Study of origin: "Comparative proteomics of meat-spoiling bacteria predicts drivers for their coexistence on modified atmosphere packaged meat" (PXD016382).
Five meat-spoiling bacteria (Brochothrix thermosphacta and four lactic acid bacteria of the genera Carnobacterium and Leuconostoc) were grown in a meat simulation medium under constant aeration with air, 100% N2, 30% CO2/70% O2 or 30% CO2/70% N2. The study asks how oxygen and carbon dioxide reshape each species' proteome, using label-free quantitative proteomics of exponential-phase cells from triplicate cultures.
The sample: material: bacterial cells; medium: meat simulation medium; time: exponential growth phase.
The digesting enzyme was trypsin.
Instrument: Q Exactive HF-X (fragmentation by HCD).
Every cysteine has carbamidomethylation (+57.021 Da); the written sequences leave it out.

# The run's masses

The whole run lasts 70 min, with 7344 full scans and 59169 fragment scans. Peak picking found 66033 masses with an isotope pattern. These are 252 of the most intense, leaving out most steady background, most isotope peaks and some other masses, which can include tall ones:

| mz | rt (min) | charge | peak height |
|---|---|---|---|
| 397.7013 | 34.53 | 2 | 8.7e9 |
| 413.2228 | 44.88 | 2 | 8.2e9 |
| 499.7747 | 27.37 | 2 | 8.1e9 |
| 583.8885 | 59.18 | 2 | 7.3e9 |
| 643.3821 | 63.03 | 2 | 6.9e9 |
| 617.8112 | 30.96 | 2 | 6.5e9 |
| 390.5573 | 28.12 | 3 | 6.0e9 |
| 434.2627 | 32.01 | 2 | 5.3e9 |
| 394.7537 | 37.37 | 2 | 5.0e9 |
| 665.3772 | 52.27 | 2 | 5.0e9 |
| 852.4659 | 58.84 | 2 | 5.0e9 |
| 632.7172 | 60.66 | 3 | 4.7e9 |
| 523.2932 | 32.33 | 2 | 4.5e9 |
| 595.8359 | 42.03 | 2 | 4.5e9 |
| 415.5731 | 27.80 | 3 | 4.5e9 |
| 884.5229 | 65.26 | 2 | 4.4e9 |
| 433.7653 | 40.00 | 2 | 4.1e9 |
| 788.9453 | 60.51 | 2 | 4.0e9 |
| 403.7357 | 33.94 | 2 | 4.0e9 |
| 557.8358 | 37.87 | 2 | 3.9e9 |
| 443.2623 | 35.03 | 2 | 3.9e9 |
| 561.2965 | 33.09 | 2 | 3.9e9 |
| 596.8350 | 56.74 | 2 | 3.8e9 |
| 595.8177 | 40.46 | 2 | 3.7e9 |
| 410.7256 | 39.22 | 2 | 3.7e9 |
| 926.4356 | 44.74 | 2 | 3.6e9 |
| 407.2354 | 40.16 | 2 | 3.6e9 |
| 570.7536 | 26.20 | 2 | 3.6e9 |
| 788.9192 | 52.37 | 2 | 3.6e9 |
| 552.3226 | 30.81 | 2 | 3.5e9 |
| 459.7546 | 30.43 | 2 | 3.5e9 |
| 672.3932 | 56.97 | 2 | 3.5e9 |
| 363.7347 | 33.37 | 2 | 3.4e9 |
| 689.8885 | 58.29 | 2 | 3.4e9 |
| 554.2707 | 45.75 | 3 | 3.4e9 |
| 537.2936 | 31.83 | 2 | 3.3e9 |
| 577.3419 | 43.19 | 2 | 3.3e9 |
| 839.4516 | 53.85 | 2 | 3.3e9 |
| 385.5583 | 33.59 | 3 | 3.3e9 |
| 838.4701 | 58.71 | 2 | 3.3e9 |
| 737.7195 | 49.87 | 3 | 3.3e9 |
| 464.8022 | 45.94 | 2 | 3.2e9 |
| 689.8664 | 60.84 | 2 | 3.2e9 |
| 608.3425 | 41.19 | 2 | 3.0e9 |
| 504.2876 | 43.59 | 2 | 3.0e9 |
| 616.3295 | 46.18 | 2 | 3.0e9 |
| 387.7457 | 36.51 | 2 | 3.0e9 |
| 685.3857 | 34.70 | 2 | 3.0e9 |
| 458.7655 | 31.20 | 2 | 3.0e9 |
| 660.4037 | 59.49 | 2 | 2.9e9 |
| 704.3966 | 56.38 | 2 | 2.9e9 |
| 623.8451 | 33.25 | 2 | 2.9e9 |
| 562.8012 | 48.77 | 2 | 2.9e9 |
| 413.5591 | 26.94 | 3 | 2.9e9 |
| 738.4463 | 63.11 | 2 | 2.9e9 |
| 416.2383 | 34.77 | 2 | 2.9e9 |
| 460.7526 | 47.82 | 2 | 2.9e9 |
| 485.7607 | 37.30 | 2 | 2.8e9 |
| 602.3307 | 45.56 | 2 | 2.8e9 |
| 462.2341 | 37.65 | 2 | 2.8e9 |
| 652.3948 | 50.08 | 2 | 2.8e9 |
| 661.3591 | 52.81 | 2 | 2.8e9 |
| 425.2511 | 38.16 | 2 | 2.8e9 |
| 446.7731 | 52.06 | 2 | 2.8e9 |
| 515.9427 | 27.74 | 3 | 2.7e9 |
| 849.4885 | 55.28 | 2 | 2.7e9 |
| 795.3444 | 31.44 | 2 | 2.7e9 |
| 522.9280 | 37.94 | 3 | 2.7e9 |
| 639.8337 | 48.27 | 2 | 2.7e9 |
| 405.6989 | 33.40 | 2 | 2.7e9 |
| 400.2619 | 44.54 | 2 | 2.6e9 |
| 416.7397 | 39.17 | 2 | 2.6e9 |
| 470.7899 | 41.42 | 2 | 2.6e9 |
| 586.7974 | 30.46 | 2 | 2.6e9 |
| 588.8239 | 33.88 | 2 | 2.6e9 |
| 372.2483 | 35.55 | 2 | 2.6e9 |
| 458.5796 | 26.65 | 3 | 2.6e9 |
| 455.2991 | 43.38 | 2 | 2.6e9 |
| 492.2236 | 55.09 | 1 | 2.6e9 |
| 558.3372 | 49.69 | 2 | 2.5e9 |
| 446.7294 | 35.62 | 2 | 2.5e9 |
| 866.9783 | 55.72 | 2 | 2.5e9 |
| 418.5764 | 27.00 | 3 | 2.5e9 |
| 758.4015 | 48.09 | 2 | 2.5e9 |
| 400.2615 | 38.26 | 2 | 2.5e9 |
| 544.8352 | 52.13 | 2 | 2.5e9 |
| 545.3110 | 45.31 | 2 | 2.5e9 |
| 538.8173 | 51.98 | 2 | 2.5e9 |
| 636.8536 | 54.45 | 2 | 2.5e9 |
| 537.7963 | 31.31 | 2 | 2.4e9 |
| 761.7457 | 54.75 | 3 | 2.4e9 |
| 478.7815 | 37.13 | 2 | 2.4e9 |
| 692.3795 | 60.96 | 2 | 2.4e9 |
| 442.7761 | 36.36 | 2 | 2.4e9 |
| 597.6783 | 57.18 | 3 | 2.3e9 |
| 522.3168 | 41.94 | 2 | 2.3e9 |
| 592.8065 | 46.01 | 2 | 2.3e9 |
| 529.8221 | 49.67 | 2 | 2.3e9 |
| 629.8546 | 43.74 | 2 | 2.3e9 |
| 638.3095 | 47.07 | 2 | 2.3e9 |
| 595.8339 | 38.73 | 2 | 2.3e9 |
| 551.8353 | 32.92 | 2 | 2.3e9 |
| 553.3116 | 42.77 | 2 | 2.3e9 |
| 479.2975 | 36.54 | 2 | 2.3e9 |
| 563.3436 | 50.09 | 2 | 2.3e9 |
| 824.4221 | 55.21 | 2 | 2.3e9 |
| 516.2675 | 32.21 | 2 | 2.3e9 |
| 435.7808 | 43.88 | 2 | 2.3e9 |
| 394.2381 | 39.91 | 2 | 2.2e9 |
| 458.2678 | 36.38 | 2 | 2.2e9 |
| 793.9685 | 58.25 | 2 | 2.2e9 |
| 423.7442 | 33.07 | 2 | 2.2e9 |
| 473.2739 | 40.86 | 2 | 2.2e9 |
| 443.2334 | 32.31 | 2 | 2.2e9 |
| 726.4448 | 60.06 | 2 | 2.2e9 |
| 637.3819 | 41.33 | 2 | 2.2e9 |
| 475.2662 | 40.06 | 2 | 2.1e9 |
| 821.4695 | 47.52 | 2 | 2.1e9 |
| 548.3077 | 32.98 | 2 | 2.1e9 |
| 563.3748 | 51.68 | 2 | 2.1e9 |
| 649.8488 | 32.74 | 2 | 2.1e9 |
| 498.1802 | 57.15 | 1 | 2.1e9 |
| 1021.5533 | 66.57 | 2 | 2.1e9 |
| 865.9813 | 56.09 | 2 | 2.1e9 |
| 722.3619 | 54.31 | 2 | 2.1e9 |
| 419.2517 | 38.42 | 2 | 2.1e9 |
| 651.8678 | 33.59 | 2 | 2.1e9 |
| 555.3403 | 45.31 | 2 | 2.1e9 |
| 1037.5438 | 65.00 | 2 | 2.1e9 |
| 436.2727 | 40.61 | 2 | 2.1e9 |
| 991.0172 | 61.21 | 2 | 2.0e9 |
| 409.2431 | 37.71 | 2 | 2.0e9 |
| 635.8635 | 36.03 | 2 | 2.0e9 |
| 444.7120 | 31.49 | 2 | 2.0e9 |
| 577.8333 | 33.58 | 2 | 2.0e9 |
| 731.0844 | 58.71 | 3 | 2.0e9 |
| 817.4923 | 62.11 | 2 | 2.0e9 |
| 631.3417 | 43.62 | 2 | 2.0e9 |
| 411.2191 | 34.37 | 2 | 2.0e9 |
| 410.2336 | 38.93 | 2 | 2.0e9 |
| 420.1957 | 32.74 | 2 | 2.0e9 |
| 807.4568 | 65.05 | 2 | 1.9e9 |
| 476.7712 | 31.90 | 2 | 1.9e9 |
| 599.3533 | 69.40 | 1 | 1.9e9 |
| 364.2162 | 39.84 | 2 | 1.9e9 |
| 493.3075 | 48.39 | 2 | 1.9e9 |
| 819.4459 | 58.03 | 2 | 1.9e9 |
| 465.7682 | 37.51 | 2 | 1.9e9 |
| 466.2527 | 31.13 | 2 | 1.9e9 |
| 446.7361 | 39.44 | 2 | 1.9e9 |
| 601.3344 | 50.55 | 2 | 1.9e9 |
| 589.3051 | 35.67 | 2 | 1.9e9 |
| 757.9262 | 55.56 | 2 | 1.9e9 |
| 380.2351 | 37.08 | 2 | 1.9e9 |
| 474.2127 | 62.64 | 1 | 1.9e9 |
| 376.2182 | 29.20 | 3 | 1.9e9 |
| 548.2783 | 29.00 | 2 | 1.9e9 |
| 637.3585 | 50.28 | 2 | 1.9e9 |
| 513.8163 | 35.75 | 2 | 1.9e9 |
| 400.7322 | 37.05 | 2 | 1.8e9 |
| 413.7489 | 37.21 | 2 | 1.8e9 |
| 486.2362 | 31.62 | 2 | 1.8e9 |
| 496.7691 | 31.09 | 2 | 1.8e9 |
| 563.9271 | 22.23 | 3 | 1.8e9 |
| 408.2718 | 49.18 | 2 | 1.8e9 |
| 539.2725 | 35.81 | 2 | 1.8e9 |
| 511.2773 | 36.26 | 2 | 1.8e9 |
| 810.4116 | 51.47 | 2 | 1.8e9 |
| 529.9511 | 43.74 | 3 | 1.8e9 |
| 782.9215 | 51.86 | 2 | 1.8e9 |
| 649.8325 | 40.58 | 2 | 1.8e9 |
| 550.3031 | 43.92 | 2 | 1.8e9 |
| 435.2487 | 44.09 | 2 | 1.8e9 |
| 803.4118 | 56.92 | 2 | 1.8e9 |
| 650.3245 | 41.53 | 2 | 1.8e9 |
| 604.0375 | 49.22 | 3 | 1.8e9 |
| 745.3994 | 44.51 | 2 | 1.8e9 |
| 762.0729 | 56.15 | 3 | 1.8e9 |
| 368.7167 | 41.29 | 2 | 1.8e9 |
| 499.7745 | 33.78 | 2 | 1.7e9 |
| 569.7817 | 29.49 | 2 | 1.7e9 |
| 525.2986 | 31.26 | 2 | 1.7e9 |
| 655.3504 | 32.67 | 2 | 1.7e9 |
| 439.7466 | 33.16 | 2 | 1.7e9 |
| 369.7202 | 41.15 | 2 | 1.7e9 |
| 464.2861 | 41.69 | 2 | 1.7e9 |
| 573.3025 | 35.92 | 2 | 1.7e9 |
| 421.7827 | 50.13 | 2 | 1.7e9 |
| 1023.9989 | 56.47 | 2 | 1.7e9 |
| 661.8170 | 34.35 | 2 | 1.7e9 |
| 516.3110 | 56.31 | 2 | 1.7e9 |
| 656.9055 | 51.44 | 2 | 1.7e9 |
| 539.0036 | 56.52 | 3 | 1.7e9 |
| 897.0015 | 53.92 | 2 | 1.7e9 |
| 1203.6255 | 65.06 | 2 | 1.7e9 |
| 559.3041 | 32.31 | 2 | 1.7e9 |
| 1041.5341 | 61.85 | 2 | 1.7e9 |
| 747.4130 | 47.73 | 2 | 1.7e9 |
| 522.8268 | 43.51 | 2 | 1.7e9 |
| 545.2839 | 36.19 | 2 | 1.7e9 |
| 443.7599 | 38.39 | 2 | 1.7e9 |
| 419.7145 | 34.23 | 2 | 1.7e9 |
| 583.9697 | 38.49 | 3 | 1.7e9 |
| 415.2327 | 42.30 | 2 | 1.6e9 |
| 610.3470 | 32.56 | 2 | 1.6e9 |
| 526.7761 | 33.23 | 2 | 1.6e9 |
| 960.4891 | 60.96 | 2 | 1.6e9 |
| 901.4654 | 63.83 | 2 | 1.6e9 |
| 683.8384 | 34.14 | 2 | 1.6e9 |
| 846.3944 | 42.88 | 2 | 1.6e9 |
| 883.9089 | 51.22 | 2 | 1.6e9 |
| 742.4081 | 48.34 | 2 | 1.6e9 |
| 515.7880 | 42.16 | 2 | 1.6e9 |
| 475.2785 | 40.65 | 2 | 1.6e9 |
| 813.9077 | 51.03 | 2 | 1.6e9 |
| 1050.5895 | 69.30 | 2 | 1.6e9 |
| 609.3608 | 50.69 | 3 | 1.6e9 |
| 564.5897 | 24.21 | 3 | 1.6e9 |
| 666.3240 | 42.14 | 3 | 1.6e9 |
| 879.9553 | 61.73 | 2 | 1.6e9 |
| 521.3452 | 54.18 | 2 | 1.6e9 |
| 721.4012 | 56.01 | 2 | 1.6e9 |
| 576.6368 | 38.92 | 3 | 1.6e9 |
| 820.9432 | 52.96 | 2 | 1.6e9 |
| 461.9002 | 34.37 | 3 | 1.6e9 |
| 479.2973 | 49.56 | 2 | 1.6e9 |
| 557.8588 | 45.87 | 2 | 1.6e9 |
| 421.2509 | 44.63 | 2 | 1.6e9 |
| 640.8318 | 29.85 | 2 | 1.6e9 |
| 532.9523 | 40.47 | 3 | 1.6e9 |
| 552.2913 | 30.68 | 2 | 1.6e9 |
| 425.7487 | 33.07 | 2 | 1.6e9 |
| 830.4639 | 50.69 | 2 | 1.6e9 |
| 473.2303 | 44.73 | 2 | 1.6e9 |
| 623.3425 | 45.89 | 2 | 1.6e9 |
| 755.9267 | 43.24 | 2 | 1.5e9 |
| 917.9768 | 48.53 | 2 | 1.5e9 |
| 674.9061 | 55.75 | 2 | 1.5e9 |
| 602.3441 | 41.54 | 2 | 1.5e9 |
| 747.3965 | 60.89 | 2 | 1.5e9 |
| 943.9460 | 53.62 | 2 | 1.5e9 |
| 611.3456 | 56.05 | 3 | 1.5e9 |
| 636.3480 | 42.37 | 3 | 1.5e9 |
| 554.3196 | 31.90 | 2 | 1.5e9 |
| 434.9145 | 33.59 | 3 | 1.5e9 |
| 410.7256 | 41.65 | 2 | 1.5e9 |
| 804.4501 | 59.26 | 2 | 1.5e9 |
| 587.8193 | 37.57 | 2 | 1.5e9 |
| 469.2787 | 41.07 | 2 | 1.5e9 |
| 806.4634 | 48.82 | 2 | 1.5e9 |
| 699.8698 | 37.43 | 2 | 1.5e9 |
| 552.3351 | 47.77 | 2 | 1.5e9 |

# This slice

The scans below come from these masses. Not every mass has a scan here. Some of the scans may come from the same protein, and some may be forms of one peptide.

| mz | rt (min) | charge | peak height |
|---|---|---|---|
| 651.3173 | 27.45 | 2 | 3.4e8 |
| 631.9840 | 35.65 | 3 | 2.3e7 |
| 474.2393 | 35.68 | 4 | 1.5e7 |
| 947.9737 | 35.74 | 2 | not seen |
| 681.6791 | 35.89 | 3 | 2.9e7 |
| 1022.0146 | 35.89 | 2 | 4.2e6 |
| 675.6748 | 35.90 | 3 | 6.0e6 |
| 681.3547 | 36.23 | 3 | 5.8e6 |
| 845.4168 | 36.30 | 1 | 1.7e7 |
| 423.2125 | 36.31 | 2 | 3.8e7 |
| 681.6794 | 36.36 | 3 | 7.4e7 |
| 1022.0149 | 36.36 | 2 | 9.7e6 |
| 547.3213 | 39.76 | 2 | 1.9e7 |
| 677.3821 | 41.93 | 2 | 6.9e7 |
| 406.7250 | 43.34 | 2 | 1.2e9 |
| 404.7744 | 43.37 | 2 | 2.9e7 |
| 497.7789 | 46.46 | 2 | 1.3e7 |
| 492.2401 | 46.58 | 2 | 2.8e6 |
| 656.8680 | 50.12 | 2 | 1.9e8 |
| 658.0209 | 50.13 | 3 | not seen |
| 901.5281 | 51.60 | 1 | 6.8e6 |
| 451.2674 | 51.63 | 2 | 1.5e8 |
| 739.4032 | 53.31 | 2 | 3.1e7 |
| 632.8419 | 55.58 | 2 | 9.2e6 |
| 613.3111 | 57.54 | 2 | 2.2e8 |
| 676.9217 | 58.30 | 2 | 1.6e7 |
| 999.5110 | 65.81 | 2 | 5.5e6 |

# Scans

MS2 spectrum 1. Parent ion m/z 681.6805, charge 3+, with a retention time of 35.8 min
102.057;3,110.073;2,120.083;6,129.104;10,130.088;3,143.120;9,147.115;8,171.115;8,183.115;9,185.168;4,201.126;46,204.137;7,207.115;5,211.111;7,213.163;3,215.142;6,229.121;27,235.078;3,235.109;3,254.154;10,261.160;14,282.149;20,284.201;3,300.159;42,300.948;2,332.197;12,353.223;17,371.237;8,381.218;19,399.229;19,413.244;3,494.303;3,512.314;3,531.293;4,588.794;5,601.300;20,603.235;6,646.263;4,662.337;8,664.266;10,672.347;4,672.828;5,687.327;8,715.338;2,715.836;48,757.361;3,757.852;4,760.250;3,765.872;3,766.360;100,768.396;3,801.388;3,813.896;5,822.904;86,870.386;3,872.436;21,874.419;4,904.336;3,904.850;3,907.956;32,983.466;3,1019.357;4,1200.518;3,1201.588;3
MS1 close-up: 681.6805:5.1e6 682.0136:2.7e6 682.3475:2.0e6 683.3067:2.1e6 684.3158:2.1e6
Marked peaks: 102.057 (a(1)), 129.104 (y(1)-H2O), 130.088 (y(1)-NH3), 143.120 (internal VA-CO), 147.115 (y(1)), 171.115 (internal VA), 185.168 (internal VI-CO), 201.126 (a(2)), 204.137 (y(2)), 211.111 (b(2)-H2O), 213.163 (internal VI), 215.142 (internal IT), 229.121 (b(2)), 261.160 (y(3)), 282.149 (b(3)-H2O), 284.201 (internal AVI), 300.159 (b(3)), 332.197 (y(4)), 371.237 (a(4)), 381.218 (b(4)-H2O), 399.229 (b(4)), 494.303 (b(5)-H2O), 512.314 (b(5)), 531.293 (y(6)), 601.300 (y(13) 2+), 662.337 (y(7)), 687.327 (y(15) 2+), 715.836 (y(16) 2+), 757.361 (y(17)-H2O 2+), 757.852 (y(17)-NH3 2+), 766.360 (y(17) 2+), 813.896 (y(18)-H2O 2+), 822.904 (y(18) 2+), 872.436 (y(19) 2+), 874.419 (y(9)), 907.956 (y(20) 2+), 1201.588 (y(13))
Candidates, best first:
- EVAVITGGN[+0.9840]GGGRPDMAQAGGK [confident]
From: Alanine--tRNA ligase (alaS, A0A1D2KAI1)

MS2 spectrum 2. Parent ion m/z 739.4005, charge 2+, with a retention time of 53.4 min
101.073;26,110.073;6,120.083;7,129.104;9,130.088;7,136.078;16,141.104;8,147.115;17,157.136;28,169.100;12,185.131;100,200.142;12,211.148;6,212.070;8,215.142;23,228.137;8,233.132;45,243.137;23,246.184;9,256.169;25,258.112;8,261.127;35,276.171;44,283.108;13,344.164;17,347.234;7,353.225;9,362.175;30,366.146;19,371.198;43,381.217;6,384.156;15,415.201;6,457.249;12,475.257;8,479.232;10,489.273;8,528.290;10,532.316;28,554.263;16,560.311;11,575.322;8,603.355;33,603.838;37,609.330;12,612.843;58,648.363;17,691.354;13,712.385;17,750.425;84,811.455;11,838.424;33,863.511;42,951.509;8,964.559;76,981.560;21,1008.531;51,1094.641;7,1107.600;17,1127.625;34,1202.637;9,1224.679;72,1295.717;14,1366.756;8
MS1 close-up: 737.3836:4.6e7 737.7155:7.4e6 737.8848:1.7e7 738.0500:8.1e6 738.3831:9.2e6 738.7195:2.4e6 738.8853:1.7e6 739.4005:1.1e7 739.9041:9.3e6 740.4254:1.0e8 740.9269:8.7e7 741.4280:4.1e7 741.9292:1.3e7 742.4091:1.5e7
Marked peaks: 101.073 (imm Q), 120.083 (imm F), 129.104 (y(1)-H2O), 130.088 (y(1)-NH3), 147.115 (y(1)), 215.142 (a(2)), 243.137 (b(2)), 246.184 (y(2)), 371.198 (b(3)), 489.273 (y(4)), 560.311 (y(5)), 609.330 (y(11)-H2O 2+), 691.354 (y(6)), 838.424 (y(7)), 951.509 (y(8)), 1008.531 (y(9)), 1107.600 (y(10))
Candidates, best first:
- LEQVGIFMANEVK [confident]
From: Polyketide cyclase (CNY62_03600, A0A291BWF3)

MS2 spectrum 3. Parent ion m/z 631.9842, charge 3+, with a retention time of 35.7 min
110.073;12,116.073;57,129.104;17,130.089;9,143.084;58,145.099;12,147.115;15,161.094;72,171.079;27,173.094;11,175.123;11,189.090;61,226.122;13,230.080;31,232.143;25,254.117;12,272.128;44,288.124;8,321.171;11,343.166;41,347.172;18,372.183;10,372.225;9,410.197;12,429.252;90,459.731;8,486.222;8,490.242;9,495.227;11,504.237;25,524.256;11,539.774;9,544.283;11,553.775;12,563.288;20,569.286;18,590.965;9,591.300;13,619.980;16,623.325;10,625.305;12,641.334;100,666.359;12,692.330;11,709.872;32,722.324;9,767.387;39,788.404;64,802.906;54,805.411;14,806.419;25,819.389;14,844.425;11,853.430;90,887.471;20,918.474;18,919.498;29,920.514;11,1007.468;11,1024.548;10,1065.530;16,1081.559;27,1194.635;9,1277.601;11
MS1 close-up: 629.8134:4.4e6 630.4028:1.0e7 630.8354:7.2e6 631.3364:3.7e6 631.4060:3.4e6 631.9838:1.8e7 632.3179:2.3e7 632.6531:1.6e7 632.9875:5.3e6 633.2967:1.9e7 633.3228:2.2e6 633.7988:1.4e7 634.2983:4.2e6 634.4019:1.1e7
Marked peaks: 110.073 (imm H), 129.104 (y(1)-H2O), 130.089 (y(1)-NH3), 145.099 (internal TA-CO), 147.115 (y(1)), 161.094 (a(2)), 171.079 (b(2)-H2O), 173.094 (internal TA), 189.090 (b(2)), 226.122 (internal PQ), 272.128 (b(3)-H2O), 288.124 (internal TAD), 321.171 (y(6) 2+), 343.166 (b(4)-H2O), 429.252 (y(4)), 495.227 (internal PDGPQ), 504.237 (b(10) 2+), 544.283 (y(5)), 553.775 (b(11) 2+), 569.286 (y(16) 3+), 623.325 (y(6)-H2O), 641.334 (y(6)), 666.359 (y(12) 2+), 709.872 (y(13) 2+), 767.387 (y(14) 2+), 788.404 (y(7)), 802.906 (y(15) 2+), 844.425 (y(16)-H2O 2+), 853.430 (y(16) 2+), 887.471 (y(8)), 1007.468 (b(10)), 1081.559 (y(10)), 1194.635 (y(11))
Candidates, best first:
- STTADSHLGHVFPDGPQK [confident]
From: Peptide methionine sulfoxide reductase MsrB (msrB, A0A1D2L049)

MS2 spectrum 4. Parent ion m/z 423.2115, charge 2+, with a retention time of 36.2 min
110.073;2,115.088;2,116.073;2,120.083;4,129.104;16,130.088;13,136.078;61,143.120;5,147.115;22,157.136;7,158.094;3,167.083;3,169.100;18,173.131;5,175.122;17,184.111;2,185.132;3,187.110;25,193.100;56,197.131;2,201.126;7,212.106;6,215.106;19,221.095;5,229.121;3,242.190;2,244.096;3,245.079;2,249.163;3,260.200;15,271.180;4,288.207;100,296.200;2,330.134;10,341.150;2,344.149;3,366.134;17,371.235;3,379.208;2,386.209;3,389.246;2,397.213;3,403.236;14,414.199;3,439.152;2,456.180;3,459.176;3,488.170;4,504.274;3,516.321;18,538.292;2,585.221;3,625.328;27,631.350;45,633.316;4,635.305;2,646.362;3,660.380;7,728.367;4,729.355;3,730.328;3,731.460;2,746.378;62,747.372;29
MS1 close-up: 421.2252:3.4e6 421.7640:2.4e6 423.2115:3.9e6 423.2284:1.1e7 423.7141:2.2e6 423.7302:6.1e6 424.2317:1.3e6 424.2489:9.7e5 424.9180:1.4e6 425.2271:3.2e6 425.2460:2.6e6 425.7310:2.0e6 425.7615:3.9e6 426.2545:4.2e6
Marked peaks: 129.104 (y(1)-H2O), 130.088 (y(1)-NH3), 136.078 (imm Y), 147.115 (y(1)), 193.100 (a(2)), 221.095 (b(2)), 242.190 (y(2)-H2O), 260.200 (y(2)), 366.134 (internal YSD), 538.292 (y(4)), 625.328 (y(5))
Candidates, best first:
- GYSDYIK [probable]
From: Peptide methionine sulfoxide reductase MsrB (msrB, A0A1D2L049)
Probable co-eluting peptide: VDDIDIR (2+, m/z 423.23): 175.122 (y(1)), 215.106 (b(2)), 288.207 (y(2)), 330.134 (b(3)), 403.236 (y(3)), 516.321 (y(4)), 631.350 (y(5)), 746.378 (y(6))

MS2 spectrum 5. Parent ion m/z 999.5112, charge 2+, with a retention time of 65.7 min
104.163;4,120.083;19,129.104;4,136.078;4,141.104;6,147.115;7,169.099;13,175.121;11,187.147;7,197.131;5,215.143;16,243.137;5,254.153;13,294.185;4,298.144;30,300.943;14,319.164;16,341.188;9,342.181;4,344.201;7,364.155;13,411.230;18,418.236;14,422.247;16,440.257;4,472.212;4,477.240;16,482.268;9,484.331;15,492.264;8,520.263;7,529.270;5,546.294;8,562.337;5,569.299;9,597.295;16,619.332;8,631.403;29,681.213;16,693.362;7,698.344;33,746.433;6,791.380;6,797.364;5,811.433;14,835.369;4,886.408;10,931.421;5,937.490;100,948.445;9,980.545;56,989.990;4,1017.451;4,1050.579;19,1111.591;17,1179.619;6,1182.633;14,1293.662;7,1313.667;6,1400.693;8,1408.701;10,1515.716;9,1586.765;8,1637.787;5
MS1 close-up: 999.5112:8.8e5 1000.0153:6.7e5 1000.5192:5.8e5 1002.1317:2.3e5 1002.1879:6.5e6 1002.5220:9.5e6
Marked peaks: 120.083 (imm F), 129.104 (y(1)-H2O), 147.115 (y(1)), 187.147 (a(2)), 197.131 (b(2)-H2O), 215.143 (b(2)), 319.164 (y(3)), 344.201 (b(3)-H2O), 364.155 (internal TFD), 418.236 (y(4)), 472.212 (internal LDNE), 477.240 (b(4)), 520.263 (internal PFFQ), 529.270 (y(5)-NH3), 546.294 (y(5)), 619.332 (internal PFFQV), 693.362 (y(6)), 931.421 (b(8)-NH3), 937.490 (y(8)), 948.445 (b(8)), 1050.579 (y(9)), 1179.619 (y(10)), 1293.662 (y(11)), 1408.701 (y(12))
Candidates, best first:
- ITFDLDNEIPFFQVGDK [confident]
From: Phage tail protein (CNY62_12185, A0A1D2L615)

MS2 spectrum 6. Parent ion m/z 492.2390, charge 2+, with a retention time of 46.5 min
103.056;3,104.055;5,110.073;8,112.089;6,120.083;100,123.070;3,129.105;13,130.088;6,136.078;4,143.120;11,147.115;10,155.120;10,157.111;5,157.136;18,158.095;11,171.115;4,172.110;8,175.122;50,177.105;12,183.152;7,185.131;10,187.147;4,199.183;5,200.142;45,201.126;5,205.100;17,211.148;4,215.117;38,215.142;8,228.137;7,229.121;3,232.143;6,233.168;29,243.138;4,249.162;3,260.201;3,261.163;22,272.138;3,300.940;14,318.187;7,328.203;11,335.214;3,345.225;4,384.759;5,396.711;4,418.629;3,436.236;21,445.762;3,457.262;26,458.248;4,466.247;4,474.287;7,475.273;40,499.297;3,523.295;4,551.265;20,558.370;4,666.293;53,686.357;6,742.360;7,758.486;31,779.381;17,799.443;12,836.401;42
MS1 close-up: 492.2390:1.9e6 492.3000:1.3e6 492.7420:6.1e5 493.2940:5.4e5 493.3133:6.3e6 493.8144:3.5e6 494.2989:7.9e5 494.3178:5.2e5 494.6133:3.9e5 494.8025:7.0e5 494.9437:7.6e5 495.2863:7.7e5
Marked peaks: 112.089 (imm R-NH3), 120.083 (imm F), 143.120 (internal GI-CO), 157.111 (y(1)-H2O), 158.095 (y(1)-NH3), 171.115 (internal GI), 175.122 (y(1)), 177.105 (a(2)), 201.126 (internal ID-CO), 205.100 (b(2)), 229.121 (internal ID), 272.138 (y(2)-NH3), 318.187 (b(3)), 436.236 (y(3)), 551.265 (y(4)), 666.293 (y(5)), 779.381 (y(6)), 836.401 (y(7))
Candidates, best first:
- FGIDDFNR [confident]
From: Phage tail protein (CNY62_12185, A0A1D2L615)

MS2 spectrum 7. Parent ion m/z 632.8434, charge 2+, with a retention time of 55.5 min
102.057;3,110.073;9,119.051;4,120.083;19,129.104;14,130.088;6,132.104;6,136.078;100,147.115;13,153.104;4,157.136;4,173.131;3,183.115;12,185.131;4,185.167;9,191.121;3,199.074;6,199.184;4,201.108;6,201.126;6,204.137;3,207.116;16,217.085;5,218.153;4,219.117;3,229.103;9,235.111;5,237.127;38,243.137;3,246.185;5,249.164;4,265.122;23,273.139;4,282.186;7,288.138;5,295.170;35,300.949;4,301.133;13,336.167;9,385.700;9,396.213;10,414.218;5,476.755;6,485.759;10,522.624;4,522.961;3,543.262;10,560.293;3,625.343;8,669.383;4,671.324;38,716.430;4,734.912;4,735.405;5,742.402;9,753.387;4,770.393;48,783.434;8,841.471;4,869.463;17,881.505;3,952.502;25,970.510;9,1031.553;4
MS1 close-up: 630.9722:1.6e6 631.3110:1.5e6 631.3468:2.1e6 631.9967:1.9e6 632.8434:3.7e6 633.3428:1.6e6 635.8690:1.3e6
Marked peaks: 102.057 (imm E), 110.073 (imm H), 132.104 (y(1)), 136.078 (imm Y), 173.131 (internal VT-CO), 183.115 (internal VT-H2O), 201.126 (internal VT), 237.127 (internal TY-CO), 243.137 (internal LE), 265.122 (internal TY), 273.139 (a(2)), 295.170 (y(2)), 301.133 (b(2)), 336.167 (b(5) 2+), 385.700 (b(6) 2+), 396.213 (y(3)), 414.218 (b(3)), 476.755 (b(8)-H2O 2+), 485.759 (b(8) 2+), 543.262 (b(4)), 671.324 (b(5)), 742.402 (a(6)), 770.393 (b(6)), 841.471 (a(7)), 869.463 (b(7)), 952.502 (b(8)-H2O), 970.510 (b(8))
Candidates, best first:
- HYLEQVVTYL [confident]
From: Free methionine-(R)-sulfoxide reductase (msrC, A0A1D2K8K0)

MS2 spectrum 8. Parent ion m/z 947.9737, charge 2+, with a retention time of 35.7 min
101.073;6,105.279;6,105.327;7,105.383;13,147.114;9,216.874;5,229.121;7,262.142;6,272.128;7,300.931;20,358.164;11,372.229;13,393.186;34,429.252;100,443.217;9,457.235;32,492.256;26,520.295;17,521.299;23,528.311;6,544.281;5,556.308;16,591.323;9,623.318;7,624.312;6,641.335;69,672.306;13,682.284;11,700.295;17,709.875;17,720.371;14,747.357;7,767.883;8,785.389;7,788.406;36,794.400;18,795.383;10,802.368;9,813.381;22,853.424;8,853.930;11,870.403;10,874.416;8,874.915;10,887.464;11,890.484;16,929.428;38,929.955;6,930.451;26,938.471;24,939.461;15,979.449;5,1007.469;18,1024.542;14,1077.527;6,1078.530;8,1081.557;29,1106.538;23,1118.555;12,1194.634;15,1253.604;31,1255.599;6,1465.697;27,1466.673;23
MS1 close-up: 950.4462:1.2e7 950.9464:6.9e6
Marked peaks: 101.073 (imm Q), 147.114 (y(1)), 262.142 (a(3)), 272.128 (b(3)-H2O), 372.229 (y(3)), 429.252 (y(4)), 544.281 (y(5)), 623.318 (y(6)-H2O), 624.312 (y(6)-NH3), 641.335 (y(6)), 672.306 (a(7)), 682.284 (b(7)-H2O), 700.295 (b(7)), 709.875 (y(13) 2+), 785.389 (a(8)), 788.406 (y(7)), 794.400 (y(15)-NH3 2+), 795.383 (b(8)-H2O), 813.381 (b(8)), 853.424 (y(16) 2+), 853.930 (y(16) 2+ 13C), 870.403 (b(9)), 874.416 (b(17) 2+), 874.915 (b(17) 2+ 13C), 887.464 (y(8)), 938.471 (precursor-H2O 2+), 1007.469 (b(10)), 1024.542 (y(9)), 1081.557 (y(10)), 1106.538 (b(11)), 1194.634 (y(11)), 1253.604 (b(12)), 1465.697 (b(14))
Candidates, best first:
- STTADSHLGHVFPDGPQK isolated at M+1 [confident]
From: Peptide methionine sulfoxide reductase MsrB (msrB, A0A1D2L049)

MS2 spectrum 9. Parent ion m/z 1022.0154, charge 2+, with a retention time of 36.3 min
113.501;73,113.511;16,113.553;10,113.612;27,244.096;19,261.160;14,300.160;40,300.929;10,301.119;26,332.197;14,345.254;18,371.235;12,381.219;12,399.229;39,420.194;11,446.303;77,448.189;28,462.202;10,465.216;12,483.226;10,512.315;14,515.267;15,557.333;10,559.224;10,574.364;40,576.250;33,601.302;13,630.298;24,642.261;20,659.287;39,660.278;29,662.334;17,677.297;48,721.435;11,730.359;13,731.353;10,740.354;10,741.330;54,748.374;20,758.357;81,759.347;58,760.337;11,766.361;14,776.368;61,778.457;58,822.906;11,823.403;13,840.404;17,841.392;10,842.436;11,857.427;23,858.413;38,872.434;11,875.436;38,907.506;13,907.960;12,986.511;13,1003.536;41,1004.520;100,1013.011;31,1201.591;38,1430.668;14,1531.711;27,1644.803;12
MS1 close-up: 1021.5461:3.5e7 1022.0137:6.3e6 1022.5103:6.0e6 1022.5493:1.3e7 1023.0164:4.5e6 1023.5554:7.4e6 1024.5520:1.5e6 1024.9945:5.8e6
The same neutral mass as scan 1, in a different charge state. Recurring here: that scan's y(4), y(7), y(13), y(13) 2+, y(17) 2+, y(18) 2+, y(19) 2+ and y(20) 2+.
Marked peaks: 261.160 (y(3)), 300.160 (b(3)), 332.197 (y(4)), 371.235 (a(4)), 381.219 (b(4)-H2O), 399.229 (b(4)), 512.315 (b(5)), 601.302 (y(13) 2+), 662.334 (y(7)), 759.347 (y(8)-H2O), 760.337 (y(8)-NH3), 766.361 (y(17) 2+), 822.906 (y(18) 2+), 823.403 (y(18) 2+ 13C), 842.436 (b(9)), 872.434 (y(19) 2+), 907.960 (y(20) 2+), 1013.011 (precursor-H2O 2+), 1201.591 (y(13)), 1430.668 (y(16)), 1531.711 (y(17)), 1644.803 (y(18))
Candidates, best first:
- EVAVITGGN[+0.9840]GGGRPDMAQAGGK [probable]
From: Alanine--tRNA ligase (alaS, A0A1D2KAI1)

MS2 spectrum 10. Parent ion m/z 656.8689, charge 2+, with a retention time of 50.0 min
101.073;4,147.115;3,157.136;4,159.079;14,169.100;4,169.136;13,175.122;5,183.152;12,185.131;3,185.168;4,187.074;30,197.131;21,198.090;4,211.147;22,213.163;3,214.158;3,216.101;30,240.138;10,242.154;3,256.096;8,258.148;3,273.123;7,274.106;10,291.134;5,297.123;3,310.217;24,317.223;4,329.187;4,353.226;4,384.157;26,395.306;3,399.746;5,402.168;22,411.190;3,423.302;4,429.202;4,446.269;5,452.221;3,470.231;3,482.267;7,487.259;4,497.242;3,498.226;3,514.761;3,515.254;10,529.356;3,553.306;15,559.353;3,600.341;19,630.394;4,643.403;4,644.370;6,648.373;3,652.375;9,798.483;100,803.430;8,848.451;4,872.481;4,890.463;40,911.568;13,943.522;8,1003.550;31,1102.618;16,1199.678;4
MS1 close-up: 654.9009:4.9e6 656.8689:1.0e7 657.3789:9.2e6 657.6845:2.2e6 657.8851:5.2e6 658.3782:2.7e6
Marked peaks: 101.073 (imm Q), 147.115 (y(1)), 157.136 (internal AL-CO), 159.079 (a(2)), 169.100 (internal PA), 185.131 (internal AL), 187.074 (b(2)), 198.090 (internal SQ-H2O), 214.158 (internal QI-CO), 216.101 (internal SQ), 240.138 (internal PAA), 242.154 (internal QI), 256.096 (b(3)-H2O), 274.106 (b(3)), 317.223 (y(3)), 329.187 (internal SQI), 353.226 (internal IPAA), 384.157 (b(4)-H2O), 399.746 (y(8) 2+), 402.168 (b(4)), 446.269 (y(4)), 482.267 (internal PAALE), 487.259 (a(5)), 497.242 (b(5)-H2O), 498.226 (b(5)-NH3), 515.254 (b(5)), 553.306 (internal PAALEA), 559.353 (y(5)), 630.394 (y(6)), 798.483 (y(8)), 911.568 (y(9))
Candidates, best first:
- DASQIPAALEAVK [confident]
From: Alanine--tRNA ligase (alaS, A0A1D2KAI1)
Probable co-eluting peptide: LPVISCNGALIR (2+, m/z 656.89): 175.122 (y(1)), 211.147 (b(2)), 310.217 (b(3)), 423.302 (b(4)), 529.356 (y(5)), 643.403 (y(6)), 803.430 (y(7)), 890.463 (y(8)), 1003.550 (y(9)), 1102.618 (y(10)), 1199.678 (y(11))

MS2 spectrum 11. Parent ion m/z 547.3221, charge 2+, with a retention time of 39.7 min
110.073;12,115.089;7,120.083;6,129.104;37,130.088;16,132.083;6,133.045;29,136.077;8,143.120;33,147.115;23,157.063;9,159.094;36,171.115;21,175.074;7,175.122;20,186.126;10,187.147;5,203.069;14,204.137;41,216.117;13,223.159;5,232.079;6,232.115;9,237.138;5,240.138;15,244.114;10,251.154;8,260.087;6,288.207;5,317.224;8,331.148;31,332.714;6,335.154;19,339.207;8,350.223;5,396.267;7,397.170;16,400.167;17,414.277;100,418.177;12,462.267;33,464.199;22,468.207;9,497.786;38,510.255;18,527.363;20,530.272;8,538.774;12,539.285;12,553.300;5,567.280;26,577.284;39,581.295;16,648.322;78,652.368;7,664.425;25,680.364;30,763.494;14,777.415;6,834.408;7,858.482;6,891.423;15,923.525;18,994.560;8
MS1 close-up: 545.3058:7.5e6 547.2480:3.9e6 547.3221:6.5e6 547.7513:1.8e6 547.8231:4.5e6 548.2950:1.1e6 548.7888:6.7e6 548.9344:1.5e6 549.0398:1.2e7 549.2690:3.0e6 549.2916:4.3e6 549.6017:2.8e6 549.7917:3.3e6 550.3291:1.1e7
Marked peaks: 110.073 (imm H), 129.104 (y(1)-H2O), 130.088 (y(1)-NH3), 133.045 (imm C(cam)), 143.120 (a(2)), 147.115 (y(1)), 171.115 (b(2)), 186.126 (y(2)-H2O), 204.137 (y(2)), 223.159 (internal HI-CO), 232.079 (internal AC), 237.138 (internal VH), 251.154 (internal HI), 317.224 (y(3)), 331.148 (b(3)), 332.714 (y(6) 2+), 350.223 (internal VHI), 396.267 (y(4)-H2O), 397.170 (internal CVH), 414.277 (y(4)), 462.267 (y(8) 2+), 468.207 (internal ACVH), 497.786 (y(9) 2+), 510.255 (internal CVHI), 527.363 (y(5)), 539.285 (a(5)), 567.280 (b(5)), 652.368 (a(6)), 664.425 (y(6)), 680.364 (b(6)), 763.494 (y(7)), 777.415 (b(7)), 923.525 (y(8)), 994.560 (y(9))
Candidates, best first:
- VACVHIPLGK [confident]
From: Free methionine-(R)-sulfoxide reductase (msrC, A0A1D2K8K0)

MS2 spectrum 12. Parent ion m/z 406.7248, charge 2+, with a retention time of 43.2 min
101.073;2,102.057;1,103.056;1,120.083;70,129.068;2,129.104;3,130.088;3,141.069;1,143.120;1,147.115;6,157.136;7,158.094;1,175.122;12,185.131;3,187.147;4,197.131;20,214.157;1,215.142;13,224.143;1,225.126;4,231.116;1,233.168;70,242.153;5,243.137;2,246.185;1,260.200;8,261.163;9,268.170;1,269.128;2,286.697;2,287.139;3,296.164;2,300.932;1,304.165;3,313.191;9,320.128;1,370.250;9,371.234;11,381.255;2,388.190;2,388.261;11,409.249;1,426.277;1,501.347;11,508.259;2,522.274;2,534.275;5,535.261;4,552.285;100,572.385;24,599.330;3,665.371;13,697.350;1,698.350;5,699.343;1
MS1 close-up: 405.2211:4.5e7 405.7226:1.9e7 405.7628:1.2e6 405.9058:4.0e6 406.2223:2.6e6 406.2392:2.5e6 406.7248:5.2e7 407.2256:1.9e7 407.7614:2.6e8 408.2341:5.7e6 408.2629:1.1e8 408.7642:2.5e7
Marked peaks: 120.083 (imm F), 129.104 (y(1)-H2O), 130.088 (y(1)-NH3), 147.115 (y(1)), 233.168 (a(2)), 261.163 (b(2)), 388.190 (y(4)-NH3), 522.274 (b(4)), 534.275 (y(5)-H2O), 535.261 (y(5)-NH3), 552.285 (y(5))
Candidates, best first:
- LFFNSGK [unlikely]
From: Glycosyltransferase family 2 protein (RAK27_09010, A0AAW9JYT1, Carnobacterium maltaromaticum), if the peptide is right

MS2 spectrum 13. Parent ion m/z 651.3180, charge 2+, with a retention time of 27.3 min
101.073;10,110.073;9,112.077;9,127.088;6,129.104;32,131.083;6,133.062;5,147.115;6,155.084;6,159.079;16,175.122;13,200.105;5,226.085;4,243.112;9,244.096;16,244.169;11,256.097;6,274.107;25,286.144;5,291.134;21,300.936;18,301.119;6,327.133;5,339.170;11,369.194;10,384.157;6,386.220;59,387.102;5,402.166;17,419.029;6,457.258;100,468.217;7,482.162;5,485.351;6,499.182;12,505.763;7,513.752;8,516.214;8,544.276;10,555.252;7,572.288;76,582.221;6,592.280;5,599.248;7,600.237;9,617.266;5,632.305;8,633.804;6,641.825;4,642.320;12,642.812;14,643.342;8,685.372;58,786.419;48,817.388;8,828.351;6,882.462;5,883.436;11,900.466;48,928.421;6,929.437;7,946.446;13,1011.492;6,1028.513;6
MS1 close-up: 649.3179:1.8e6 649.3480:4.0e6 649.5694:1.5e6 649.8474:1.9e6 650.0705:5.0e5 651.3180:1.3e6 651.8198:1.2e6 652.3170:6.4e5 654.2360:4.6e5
Marked peaks: none
Candidates, best first: unidentified

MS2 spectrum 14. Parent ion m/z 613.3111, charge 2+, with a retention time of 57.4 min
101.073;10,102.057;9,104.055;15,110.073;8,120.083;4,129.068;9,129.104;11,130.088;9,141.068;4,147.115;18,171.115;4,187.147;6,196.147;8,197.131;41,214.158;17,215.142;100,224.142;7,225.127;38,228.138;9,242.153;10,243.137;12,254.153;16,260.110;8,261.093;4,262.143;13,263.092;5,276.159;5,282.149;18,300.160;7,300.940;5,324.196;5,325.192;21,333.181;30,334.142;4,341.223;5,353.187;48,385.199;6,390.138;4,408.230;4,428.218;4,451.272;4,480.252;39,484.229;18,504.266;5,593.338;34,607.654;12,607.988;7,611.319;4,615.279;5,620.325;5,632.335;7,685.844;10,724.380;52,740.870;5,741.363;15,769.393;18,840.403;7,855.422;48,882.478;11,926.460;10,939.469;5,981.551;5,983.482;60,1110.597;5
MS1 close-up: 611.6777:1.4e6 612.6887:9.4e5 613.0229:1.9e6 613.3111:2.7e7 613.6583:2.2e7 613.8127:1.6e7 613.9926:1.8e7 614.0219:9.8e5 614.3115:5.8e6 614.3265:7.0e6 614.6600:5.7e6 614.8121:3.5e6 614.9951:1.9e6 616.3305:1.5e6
Marked peaks: 101.073 (internal GA-CO), 102.057 (a(1)), 104.055 (imm M), 120.083 (imm F), 129.068 (internal GA), 129.104 (y(1)-H2O), 130.088 (y(1)-NH3), 147.115 (y(1)), 171.115 (internal LG), 215.142 (a(2)), 225.127 (b(2)-H2O), 242.153 (internal LGA), 243.137 (b(2)), 260.110 (internal GAM), 263.092 (internal MM), 276.159 (y(2)), 282.149 (b(3)-H2O), 300.160 (b(3)), 333.181 (y(3)), 334.142 (internal FGE), 353.187 (b(4)-H2O), 428.218 (y(7) 2+), 480.252 (y(4)), 484.229 (b(5)-H2O), 593.338 (y(5)), 724.380 (y(6)), 855.422 (y(7)), 926.460 (y(8)), 983.482 (y(9))
Candidates, best first:
- ELGAMMLFGEK [confident]
From: Alanine--tRNA ligase (alaS, A0A1D2KAI1)

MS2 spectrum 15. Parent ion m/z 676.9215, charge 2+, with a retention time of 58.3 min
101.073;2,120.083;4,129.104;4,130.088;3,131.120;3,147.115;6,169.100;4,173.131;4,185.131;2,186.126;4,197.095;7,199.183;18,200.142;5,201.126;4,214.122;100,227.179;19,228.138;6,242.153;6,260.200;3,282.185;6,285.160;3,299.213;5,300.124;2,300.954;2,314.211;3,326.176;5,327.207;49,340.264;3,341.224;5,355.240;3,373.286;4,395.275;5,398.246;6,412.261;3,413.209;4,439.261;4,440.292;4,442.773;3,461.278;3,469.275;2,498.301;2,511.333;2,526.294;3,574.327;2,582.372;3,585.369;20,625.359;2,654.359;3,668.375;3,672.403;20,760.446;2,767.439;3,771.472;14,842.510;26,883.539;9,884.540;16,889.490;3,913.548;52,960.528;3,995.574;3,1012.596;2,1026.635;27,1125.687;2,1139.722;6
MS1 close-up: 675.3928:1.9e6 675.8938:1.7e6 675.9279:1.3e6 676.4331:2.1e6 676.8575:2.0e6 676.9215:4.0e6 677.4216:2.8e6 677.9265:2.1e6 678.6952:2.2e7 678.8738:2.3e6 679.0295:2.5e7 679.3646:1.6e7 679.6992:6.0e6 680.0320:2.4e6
Marked peaks: 129.104 (y(1)-H2O), 130.088 (y(1)-NH3), 147.115 (y(1)), 185.131 (internal IA), 186.126 (a(2)), 197.095 (b(2)-NH3), 199.183 (internal II-CO), 200.142 (internal NI-CO), 214.122 (b(2)), 227.179 (internal II), 228.138 (internal NI), 242.153 (internal AAV), 260.200 (y(2)), 299.213 (a(3)), 300.124 (internal SPD), 326.176 (internal PDL), 327.207 (b(3)), 341.224 (internal NII), 355.240 (internal IAAV), 373.286 (y(3)), 412.261 (internal NIIA), 413.209 (internal SPDL), 439.261 (internal PDLI), 440.292 (b(4)), 511.333 (b(5)), 582.372 (b(6)), 585.369 (y(5)), 672.403 (y(6)), 771.472 (y(7)), 842.510 (y(8)), 913.548 (y(9)), 1026.635 (y(10)), 1139.722 (y(11))
Candidates, best first:
- VNIIAAVSPDLIK [confident]
From: Alanine--tRNA ligase (alaS, A0A1D2KAI1)

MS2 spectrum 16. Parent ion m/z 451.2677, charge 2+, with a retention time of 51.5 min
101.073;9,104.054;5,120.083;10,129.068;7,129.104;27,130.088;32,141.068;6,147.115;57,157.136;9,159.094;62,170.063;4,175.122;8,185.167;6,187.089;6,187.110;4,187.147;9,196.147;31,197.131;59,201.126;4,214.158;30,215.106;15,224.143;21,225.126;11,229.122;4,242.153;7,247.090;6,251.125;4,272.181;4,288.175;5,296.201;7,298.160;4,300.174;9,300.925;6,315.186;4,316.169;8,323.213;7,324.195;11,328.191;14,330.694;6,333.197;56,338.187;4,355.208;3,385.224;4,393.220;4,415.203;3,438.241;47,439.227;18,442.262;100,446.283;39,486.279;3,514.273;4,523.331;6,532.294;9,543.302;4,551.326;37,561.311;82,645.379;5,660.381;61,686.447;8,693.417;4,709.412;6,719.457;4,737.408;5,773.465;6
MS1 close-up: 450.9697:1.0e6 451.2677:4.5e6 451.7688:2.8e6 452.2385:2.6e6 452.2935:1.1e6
Marked peaks: 101.073 (a(1)), 129.104 (y(1)-H2O), 130.088 (y(1)-NH3), 147.115 (y(1)), 159.094 (imm W), 187.110 (internal VD-CO), 201.126 (internal DL-CO), 214.158 (a(2)), 215.106 (internal VD), 224.143 (b(2)-H2O), 225.126 (b(2)-NH3), 229.122 (internal DL), 242.153 (b(2)), 272.181 (internal LW-CO), 300.174 (internal LW), 315.186 (y(2)-H2O), 316.169 (y(2)-NH3), 323.213 (b(3)-H2O), 324.195 (b(3)-NH3), 328.191 (internal LVD), 330.694 (y(5) 2+), 333.197 (y(2)), 415.203 (internal DLW), 438.241 (b(4)-H2O), 439.227 (b(4)-NH3), 442.262 (precursor-H2O 2+), 446.283 (y(3)), 514.273 (internal VDLW), 543.302 (y(4)-H2O), 551.326 (b(5)-H2O), 561.311 (y(4)), 660.381 (y(5)), 737.408 (b(6)-H2O), 773.465 (y(6))
Candidates, best first:
- QLVDLWK [confident]
From: Alanine--tRNA ligase (alaS, A0A1D2KAI1)

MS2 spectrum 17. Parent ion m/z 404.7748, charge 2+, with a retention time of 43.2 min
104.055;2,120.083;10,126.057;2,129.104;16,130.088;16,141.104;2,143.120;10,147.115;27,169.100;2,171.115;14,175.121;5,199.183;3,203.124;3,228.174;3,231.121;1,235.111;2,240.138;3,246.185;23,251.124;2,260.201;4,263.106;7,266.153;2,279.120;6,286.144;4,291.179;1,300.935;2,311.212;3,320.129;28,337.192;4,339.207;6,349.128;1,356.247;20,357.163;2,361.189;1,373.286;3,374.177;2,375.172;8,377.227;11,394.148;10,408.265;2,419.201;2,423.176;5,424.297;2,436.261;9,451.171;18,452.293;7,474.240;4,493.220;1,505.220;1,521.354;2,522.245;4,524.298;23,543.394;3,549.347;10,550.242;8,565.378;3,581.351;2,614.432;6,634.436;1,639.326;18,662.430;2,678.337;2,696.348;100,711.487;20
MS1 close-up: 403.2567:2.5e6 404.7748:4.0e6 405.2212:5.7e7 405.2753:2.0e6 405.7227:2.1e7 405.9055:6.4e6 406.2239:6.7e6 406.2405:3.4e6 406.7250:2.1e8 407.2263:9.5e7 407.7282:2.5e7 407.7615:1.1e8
Marked peaks: 130.088 (y(1)-NH3), 147.115 (y(1)), 452.293 (b(4)), 565.378 (b(5)), 662.430 (b(6))
Candidates, best first:
- QILPIPK [likely]
From: Glycosyltransferase family 2 protein (RAK27_09010, A0AAW9JYT1, Carnobacterium maltaromaticum), if the peptide is right

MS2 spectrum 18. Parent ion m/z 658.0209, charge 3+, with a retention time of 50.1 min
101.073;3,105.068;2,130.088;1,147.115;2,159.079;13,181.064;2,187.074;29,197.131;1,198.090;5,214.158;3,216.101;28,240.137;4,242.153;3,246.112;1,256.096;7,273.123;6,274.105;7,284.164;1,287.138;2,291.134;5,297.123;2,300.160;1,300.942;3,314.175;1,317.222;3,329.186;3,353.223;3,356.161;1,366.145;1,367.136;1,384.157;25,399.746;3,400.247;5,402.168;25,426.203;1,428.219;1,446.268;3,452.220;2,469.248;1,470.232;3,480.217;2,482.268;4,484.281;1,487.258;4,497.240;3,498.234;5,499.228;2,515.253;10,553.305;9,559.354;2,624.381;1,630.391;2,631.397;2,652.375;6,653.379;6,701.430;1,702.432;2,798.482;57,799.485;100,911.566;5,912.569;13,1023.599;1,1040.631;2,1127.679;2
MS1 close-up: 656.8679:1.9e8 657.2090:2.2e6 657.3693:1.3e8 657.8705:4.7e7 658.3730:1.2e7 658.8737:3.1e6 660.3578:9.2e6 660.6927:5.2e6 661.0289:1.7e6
Compared with scan 10, the neutral mass is about 659.32 Da heavier. The peaks in common include scan 10's y(1), y(3), y(4), y(5), y(6), y(8), y(8) 2+ and y(9).
Marked peaks: 101.073 (imm Q), 130.088 (y(1)-NH3), 147.115 (y(1)), 317.222 (y(3)), 399.746 (y(8) 2+), 446.268 (y(4)), 559.354 (y(5)), 630.391 (y(6)), 701.430 (y(7)), 798.482 (y(8)), 911.566 (y(9))
Candidates, best first:
- M[+15.9949]AQAGGKDASQIPAALEAVK [probable]
From: Alanine--tRNA ligase (alaS, A0A1D2KAI1)

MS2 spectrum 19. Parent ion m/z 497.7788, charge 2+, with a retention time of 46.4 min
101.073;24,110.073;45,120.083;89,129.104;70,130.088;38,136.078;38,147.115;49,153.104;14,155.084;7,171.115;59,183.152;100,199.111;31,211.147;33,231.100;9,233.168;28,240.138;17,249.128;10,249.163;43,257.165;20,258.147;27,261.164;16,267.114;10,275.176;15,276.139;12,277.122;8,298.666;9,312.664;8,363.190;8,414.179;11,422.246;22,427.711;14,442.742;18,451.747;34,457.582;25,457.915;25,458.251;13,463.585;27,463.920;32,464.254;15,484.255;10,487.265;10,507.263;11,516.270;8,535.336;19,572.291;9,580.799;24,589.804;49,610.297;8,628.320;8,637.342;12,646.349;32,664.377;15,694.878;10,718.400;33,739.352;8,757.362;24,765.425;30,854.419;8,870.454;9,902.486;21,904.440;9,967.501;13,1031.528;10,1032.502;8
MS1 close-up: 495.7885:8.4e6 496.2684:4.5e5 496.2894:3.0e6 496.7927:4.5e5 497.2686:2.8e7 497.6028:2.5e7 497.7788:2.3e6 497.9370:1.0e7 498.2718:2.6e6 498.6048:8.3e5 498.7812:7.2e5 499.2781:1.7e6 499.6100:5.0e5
Marked peaks: 130.088 (y(1)-NH3), 136.078 (imm Y), 147.115 (y(1)), 249.163 (a(2)), 718.400 (y(6))
Candidates, best first:
- YIGITNWK [unlikely]
From: Phage tail protein (CNY62_12185, A0A1D2L615), if the peptide is right

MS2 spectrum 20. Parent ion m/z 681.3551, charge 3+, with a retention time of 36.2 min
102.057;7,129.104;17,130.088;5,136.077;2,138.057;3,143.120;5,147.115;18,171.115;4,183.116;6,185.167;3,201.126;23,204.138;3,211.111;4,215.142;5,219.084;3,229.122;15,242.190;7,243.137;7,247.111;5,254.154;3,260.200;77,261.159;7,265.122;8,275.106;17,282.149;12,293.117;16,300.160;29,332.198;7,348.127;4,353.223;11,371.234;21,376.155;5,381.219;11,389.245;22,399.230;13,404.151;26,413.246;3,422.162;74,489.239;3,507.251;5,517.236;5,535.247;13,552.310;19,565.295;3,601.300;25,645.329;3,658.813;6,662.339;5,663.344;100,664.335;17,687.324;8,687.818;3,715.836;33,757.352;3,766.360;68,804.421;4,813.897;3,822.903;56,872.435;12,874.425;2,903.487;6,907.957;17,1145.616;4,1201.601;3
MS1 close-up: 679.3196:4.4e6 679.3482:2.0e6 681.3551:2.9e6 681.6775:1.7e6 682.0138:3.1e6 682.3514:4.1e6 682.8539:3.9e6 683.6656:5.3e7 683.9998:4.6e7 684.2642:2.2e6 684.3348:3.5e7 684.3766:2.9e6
Against scan 9, the neutral mass is about 0.97 Da lighter. Recurring here: that scan's b(3), b(4), y(3), y(4), y(7), y(13) and y(13) 2+.
Marked peaks: 102.057 (a(1)), 129.104 (y(1)-H2O), 130.088 (y(1)-NH3), 147.115 (y(1)), 201.126 (a(2)), 204.138 (y(2)), 211.111 (b(2)-H2O), 229.122 (b(2)), 261.159 (y(3)), 282.149 (b(3)-H2O), 300.160 (b(3)), 332.198 (y(4)), 371.234 (a(4)), 381.219 (b(4)-H2O), 399.230 (b(4)), 507.251 (y(10)-NH3 2+), 601.300 (y(13) 2+), 662.339 (y(7)), 757.352 (y(17)-NH3 2+), 813.897 (y(18)-NH3 2+), 874.425 (y(9)), 1201.601 (y(13))
Candidates, best first:
- EVAVITGGNGGGRPDMAQAGGK [probable]
From: Alanine--tRNA ligase (alaS, A0A1D2KAI1)
Probable co-eluting peptide: AM[+15.9949]EIVESQAELK (2+, m/z 682.35): 219.084 (b(2)), 260.200 (y(2)), 348.127 (b(3)), 389.245 (y(3)), 804.421 (y(7)), 903.487 (y(8)), 1145.616 (y(10))

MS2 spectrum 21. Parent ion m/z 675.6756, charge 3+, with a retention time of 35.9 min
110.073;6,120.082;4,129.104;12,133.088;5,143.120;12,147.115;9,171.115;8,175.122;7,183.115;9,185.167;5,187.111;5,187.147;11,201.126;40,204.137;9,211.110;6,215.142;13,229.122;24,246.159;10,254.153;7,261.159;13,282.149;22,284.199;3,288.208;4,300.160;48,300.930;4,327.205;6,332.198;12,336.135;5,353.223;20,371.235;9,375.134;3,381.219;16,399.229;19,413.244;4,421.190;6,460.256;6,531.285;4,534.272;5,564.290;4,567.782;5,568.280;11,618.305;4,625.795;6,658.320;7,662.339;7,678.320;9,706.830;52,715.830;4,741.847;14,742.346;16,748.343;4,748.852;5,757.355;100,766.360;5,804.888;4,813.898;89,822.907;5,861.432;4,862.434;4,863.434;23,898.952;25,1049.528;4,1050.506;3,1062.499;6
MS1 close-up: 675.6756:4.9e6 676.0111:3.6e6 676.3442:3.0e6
Relative to scan 20, the neutral mass is about 17.04 Da lighter. Shared peaks include scan 20's b(2), b(3), b(4), y(1), y(2), y(3), y(4) and y(7).
Marked peaks: 129.104 (y(1)-H2O), 143.120 (internal VA-CO), 147.115 (y(1)), 171.115 (internal VA), 187.111 (y(2)-NH3), 187.147 (internal IT-CO), 201.126 (a(2)), 204.137 (y(2)), 211.110 (b(2)-H2O), 215.142 (internal IT), 229.122 (b(2)), 261.159 (y(3)), 282.149 (b(3)-H2O), 284.199 (internal AVI), 300.160 (b(3)), 332.198 (y(4)), 371.235 (a(4)), 381.219 (b(4)-H2O), 399.229 (b(4)), 460.256 (y(5)), 662.339 (y(7)), 678.320 (y(15) 2+), 706.830 (y(16) 2+), 748.343 (y(17)-H2O 2+), 757.355 (y(17) 2+), 804.888 (y(18)-H2O 2+), 813.898 (y(18) 2+), 863.434 (y(19) 2+), 898.952 (y(20) 2+)
Candidates, best first:
- EVAVITGGN[-17.0265]GGGRPDMAQAGGK [possible]
From: Alanine--tRNA ligase (alaS, A0A1D2KAI1), if the peptide is right

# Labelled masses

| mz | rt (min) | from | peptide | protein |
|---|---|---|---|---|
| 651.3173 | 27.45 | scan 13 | unassigned | - |
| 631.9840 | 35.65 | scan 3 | STTADSHLGHVFPDGPQK | msrB |
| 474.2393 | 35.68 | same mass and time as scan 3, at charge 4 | STTADSHLGHVFPDGPQK | msrB |
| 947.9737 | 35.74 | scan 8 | STTADSHLGHVFPDGPQK isolated at M+1 | msrB |
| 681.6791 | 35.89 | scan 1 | EVAVITGGN[+0.9840]GGGRPDMAQAGGK | alaS |
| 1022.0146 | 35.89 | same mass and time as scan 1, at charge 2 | EVAVITGGN[+0.9840]GGGRPDMAQAGGK | alaS |
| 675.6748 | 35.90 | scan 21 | EVAVITGGN[-17.0265]GGGRPDMAQAGGK (uncertain) | alaS, if the peptide is right |
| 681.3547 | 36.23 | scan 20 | EVAVITGGNGGGRPDMAQAGGK | alaS |
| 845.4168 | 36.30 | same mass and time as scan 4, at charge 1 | GYSDYIK | msrB |
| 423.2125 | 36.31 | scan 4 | GYSDYIK | msrB |
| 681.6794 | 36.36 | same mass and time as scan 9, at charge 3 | EVAVITGGN[+0.9840]GGGRPDMAQAGGK | alaS |
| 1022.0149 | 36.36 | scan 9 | EVAVITGGN[+0.9840]GGGRPDMAQAGGK | alaS |
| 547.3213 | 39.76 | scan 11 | VACVHIPLGK | msrC |
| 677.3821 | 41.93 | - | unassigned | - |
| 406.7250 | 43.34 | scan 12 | LFFNSGK (only a guess) | Glycosyltransferase family 2 protein (A0AAW9JYT1), if the peptide is right |
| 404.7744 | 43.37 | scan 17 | QILPIPK (uncertain) | Glycosyltransferase family 2 protein (A0AAW9JYT1), if the peptide is right |
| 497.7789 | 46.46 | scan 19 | YIGITNWK (only a guess) | Phage tail protein (A0A1D2L615), if the peptide is right |
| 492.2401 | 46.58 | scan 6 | FGIDDFNR | Phage tail protein (A0A1D2L615) |
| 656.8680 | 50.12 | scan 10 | DASQIPAALEAVK | alaS |
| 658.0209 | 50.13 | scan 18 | M[+15.9949]AQAGGKDASQIPAALEAVK | alaS |
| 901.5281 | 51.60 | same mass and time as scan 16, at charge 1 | QLVDLWK | alaS |
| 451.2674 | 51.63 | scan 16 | QLVDLWK | alaS |
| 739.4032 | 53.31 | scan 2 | LEQVGIFMANEVK | Polyketide cyclase (A0A291BWF3) |
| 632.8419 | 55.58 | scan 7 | HYLEQVVTYL | msrC |
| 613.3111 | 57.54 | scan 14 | ELGAMMLFGEK | alaS |
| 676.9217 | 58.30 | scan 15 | VNIIAAVSPDLIK | alaS |
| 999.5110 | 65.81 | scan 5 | ITFDLDNEIPFFQVGDK | Phage tail protein (A0A1D2L615) |

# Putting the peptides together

- Scans 1, 9, 10, 14, 15, 16, 18 and 20: 6 peptides of Alanine--tRNA ligase (alaS, A0A1D2KAI1). These scans cover residues 644-654, 794-800, 819-831 and 842-876 of its 881 residues. Scan 21 may belong here too.
- Scans 3, 4 and 8: 2 peptides of Peptide methionine sulfoxide reductase MsrB (msrB, A0A1D2L049). These scans cover residues 94-111 and 136-142 of its 145 residues.
- Scans 5 and 6: 2 peptides of Phage tail protein (CNY62_12185, A0A1D2L615). These scans cover residues 10-26 and 31-38 of its 166 residues. Scan 19 may belong here too.
- Scans 7 and 11: 2 peptides of Free methionine-(R)-sulfoxide reductase (msrC, A0A1D2K8K0). These scans cover residues 64-73 and 138-147 of its 147 residues.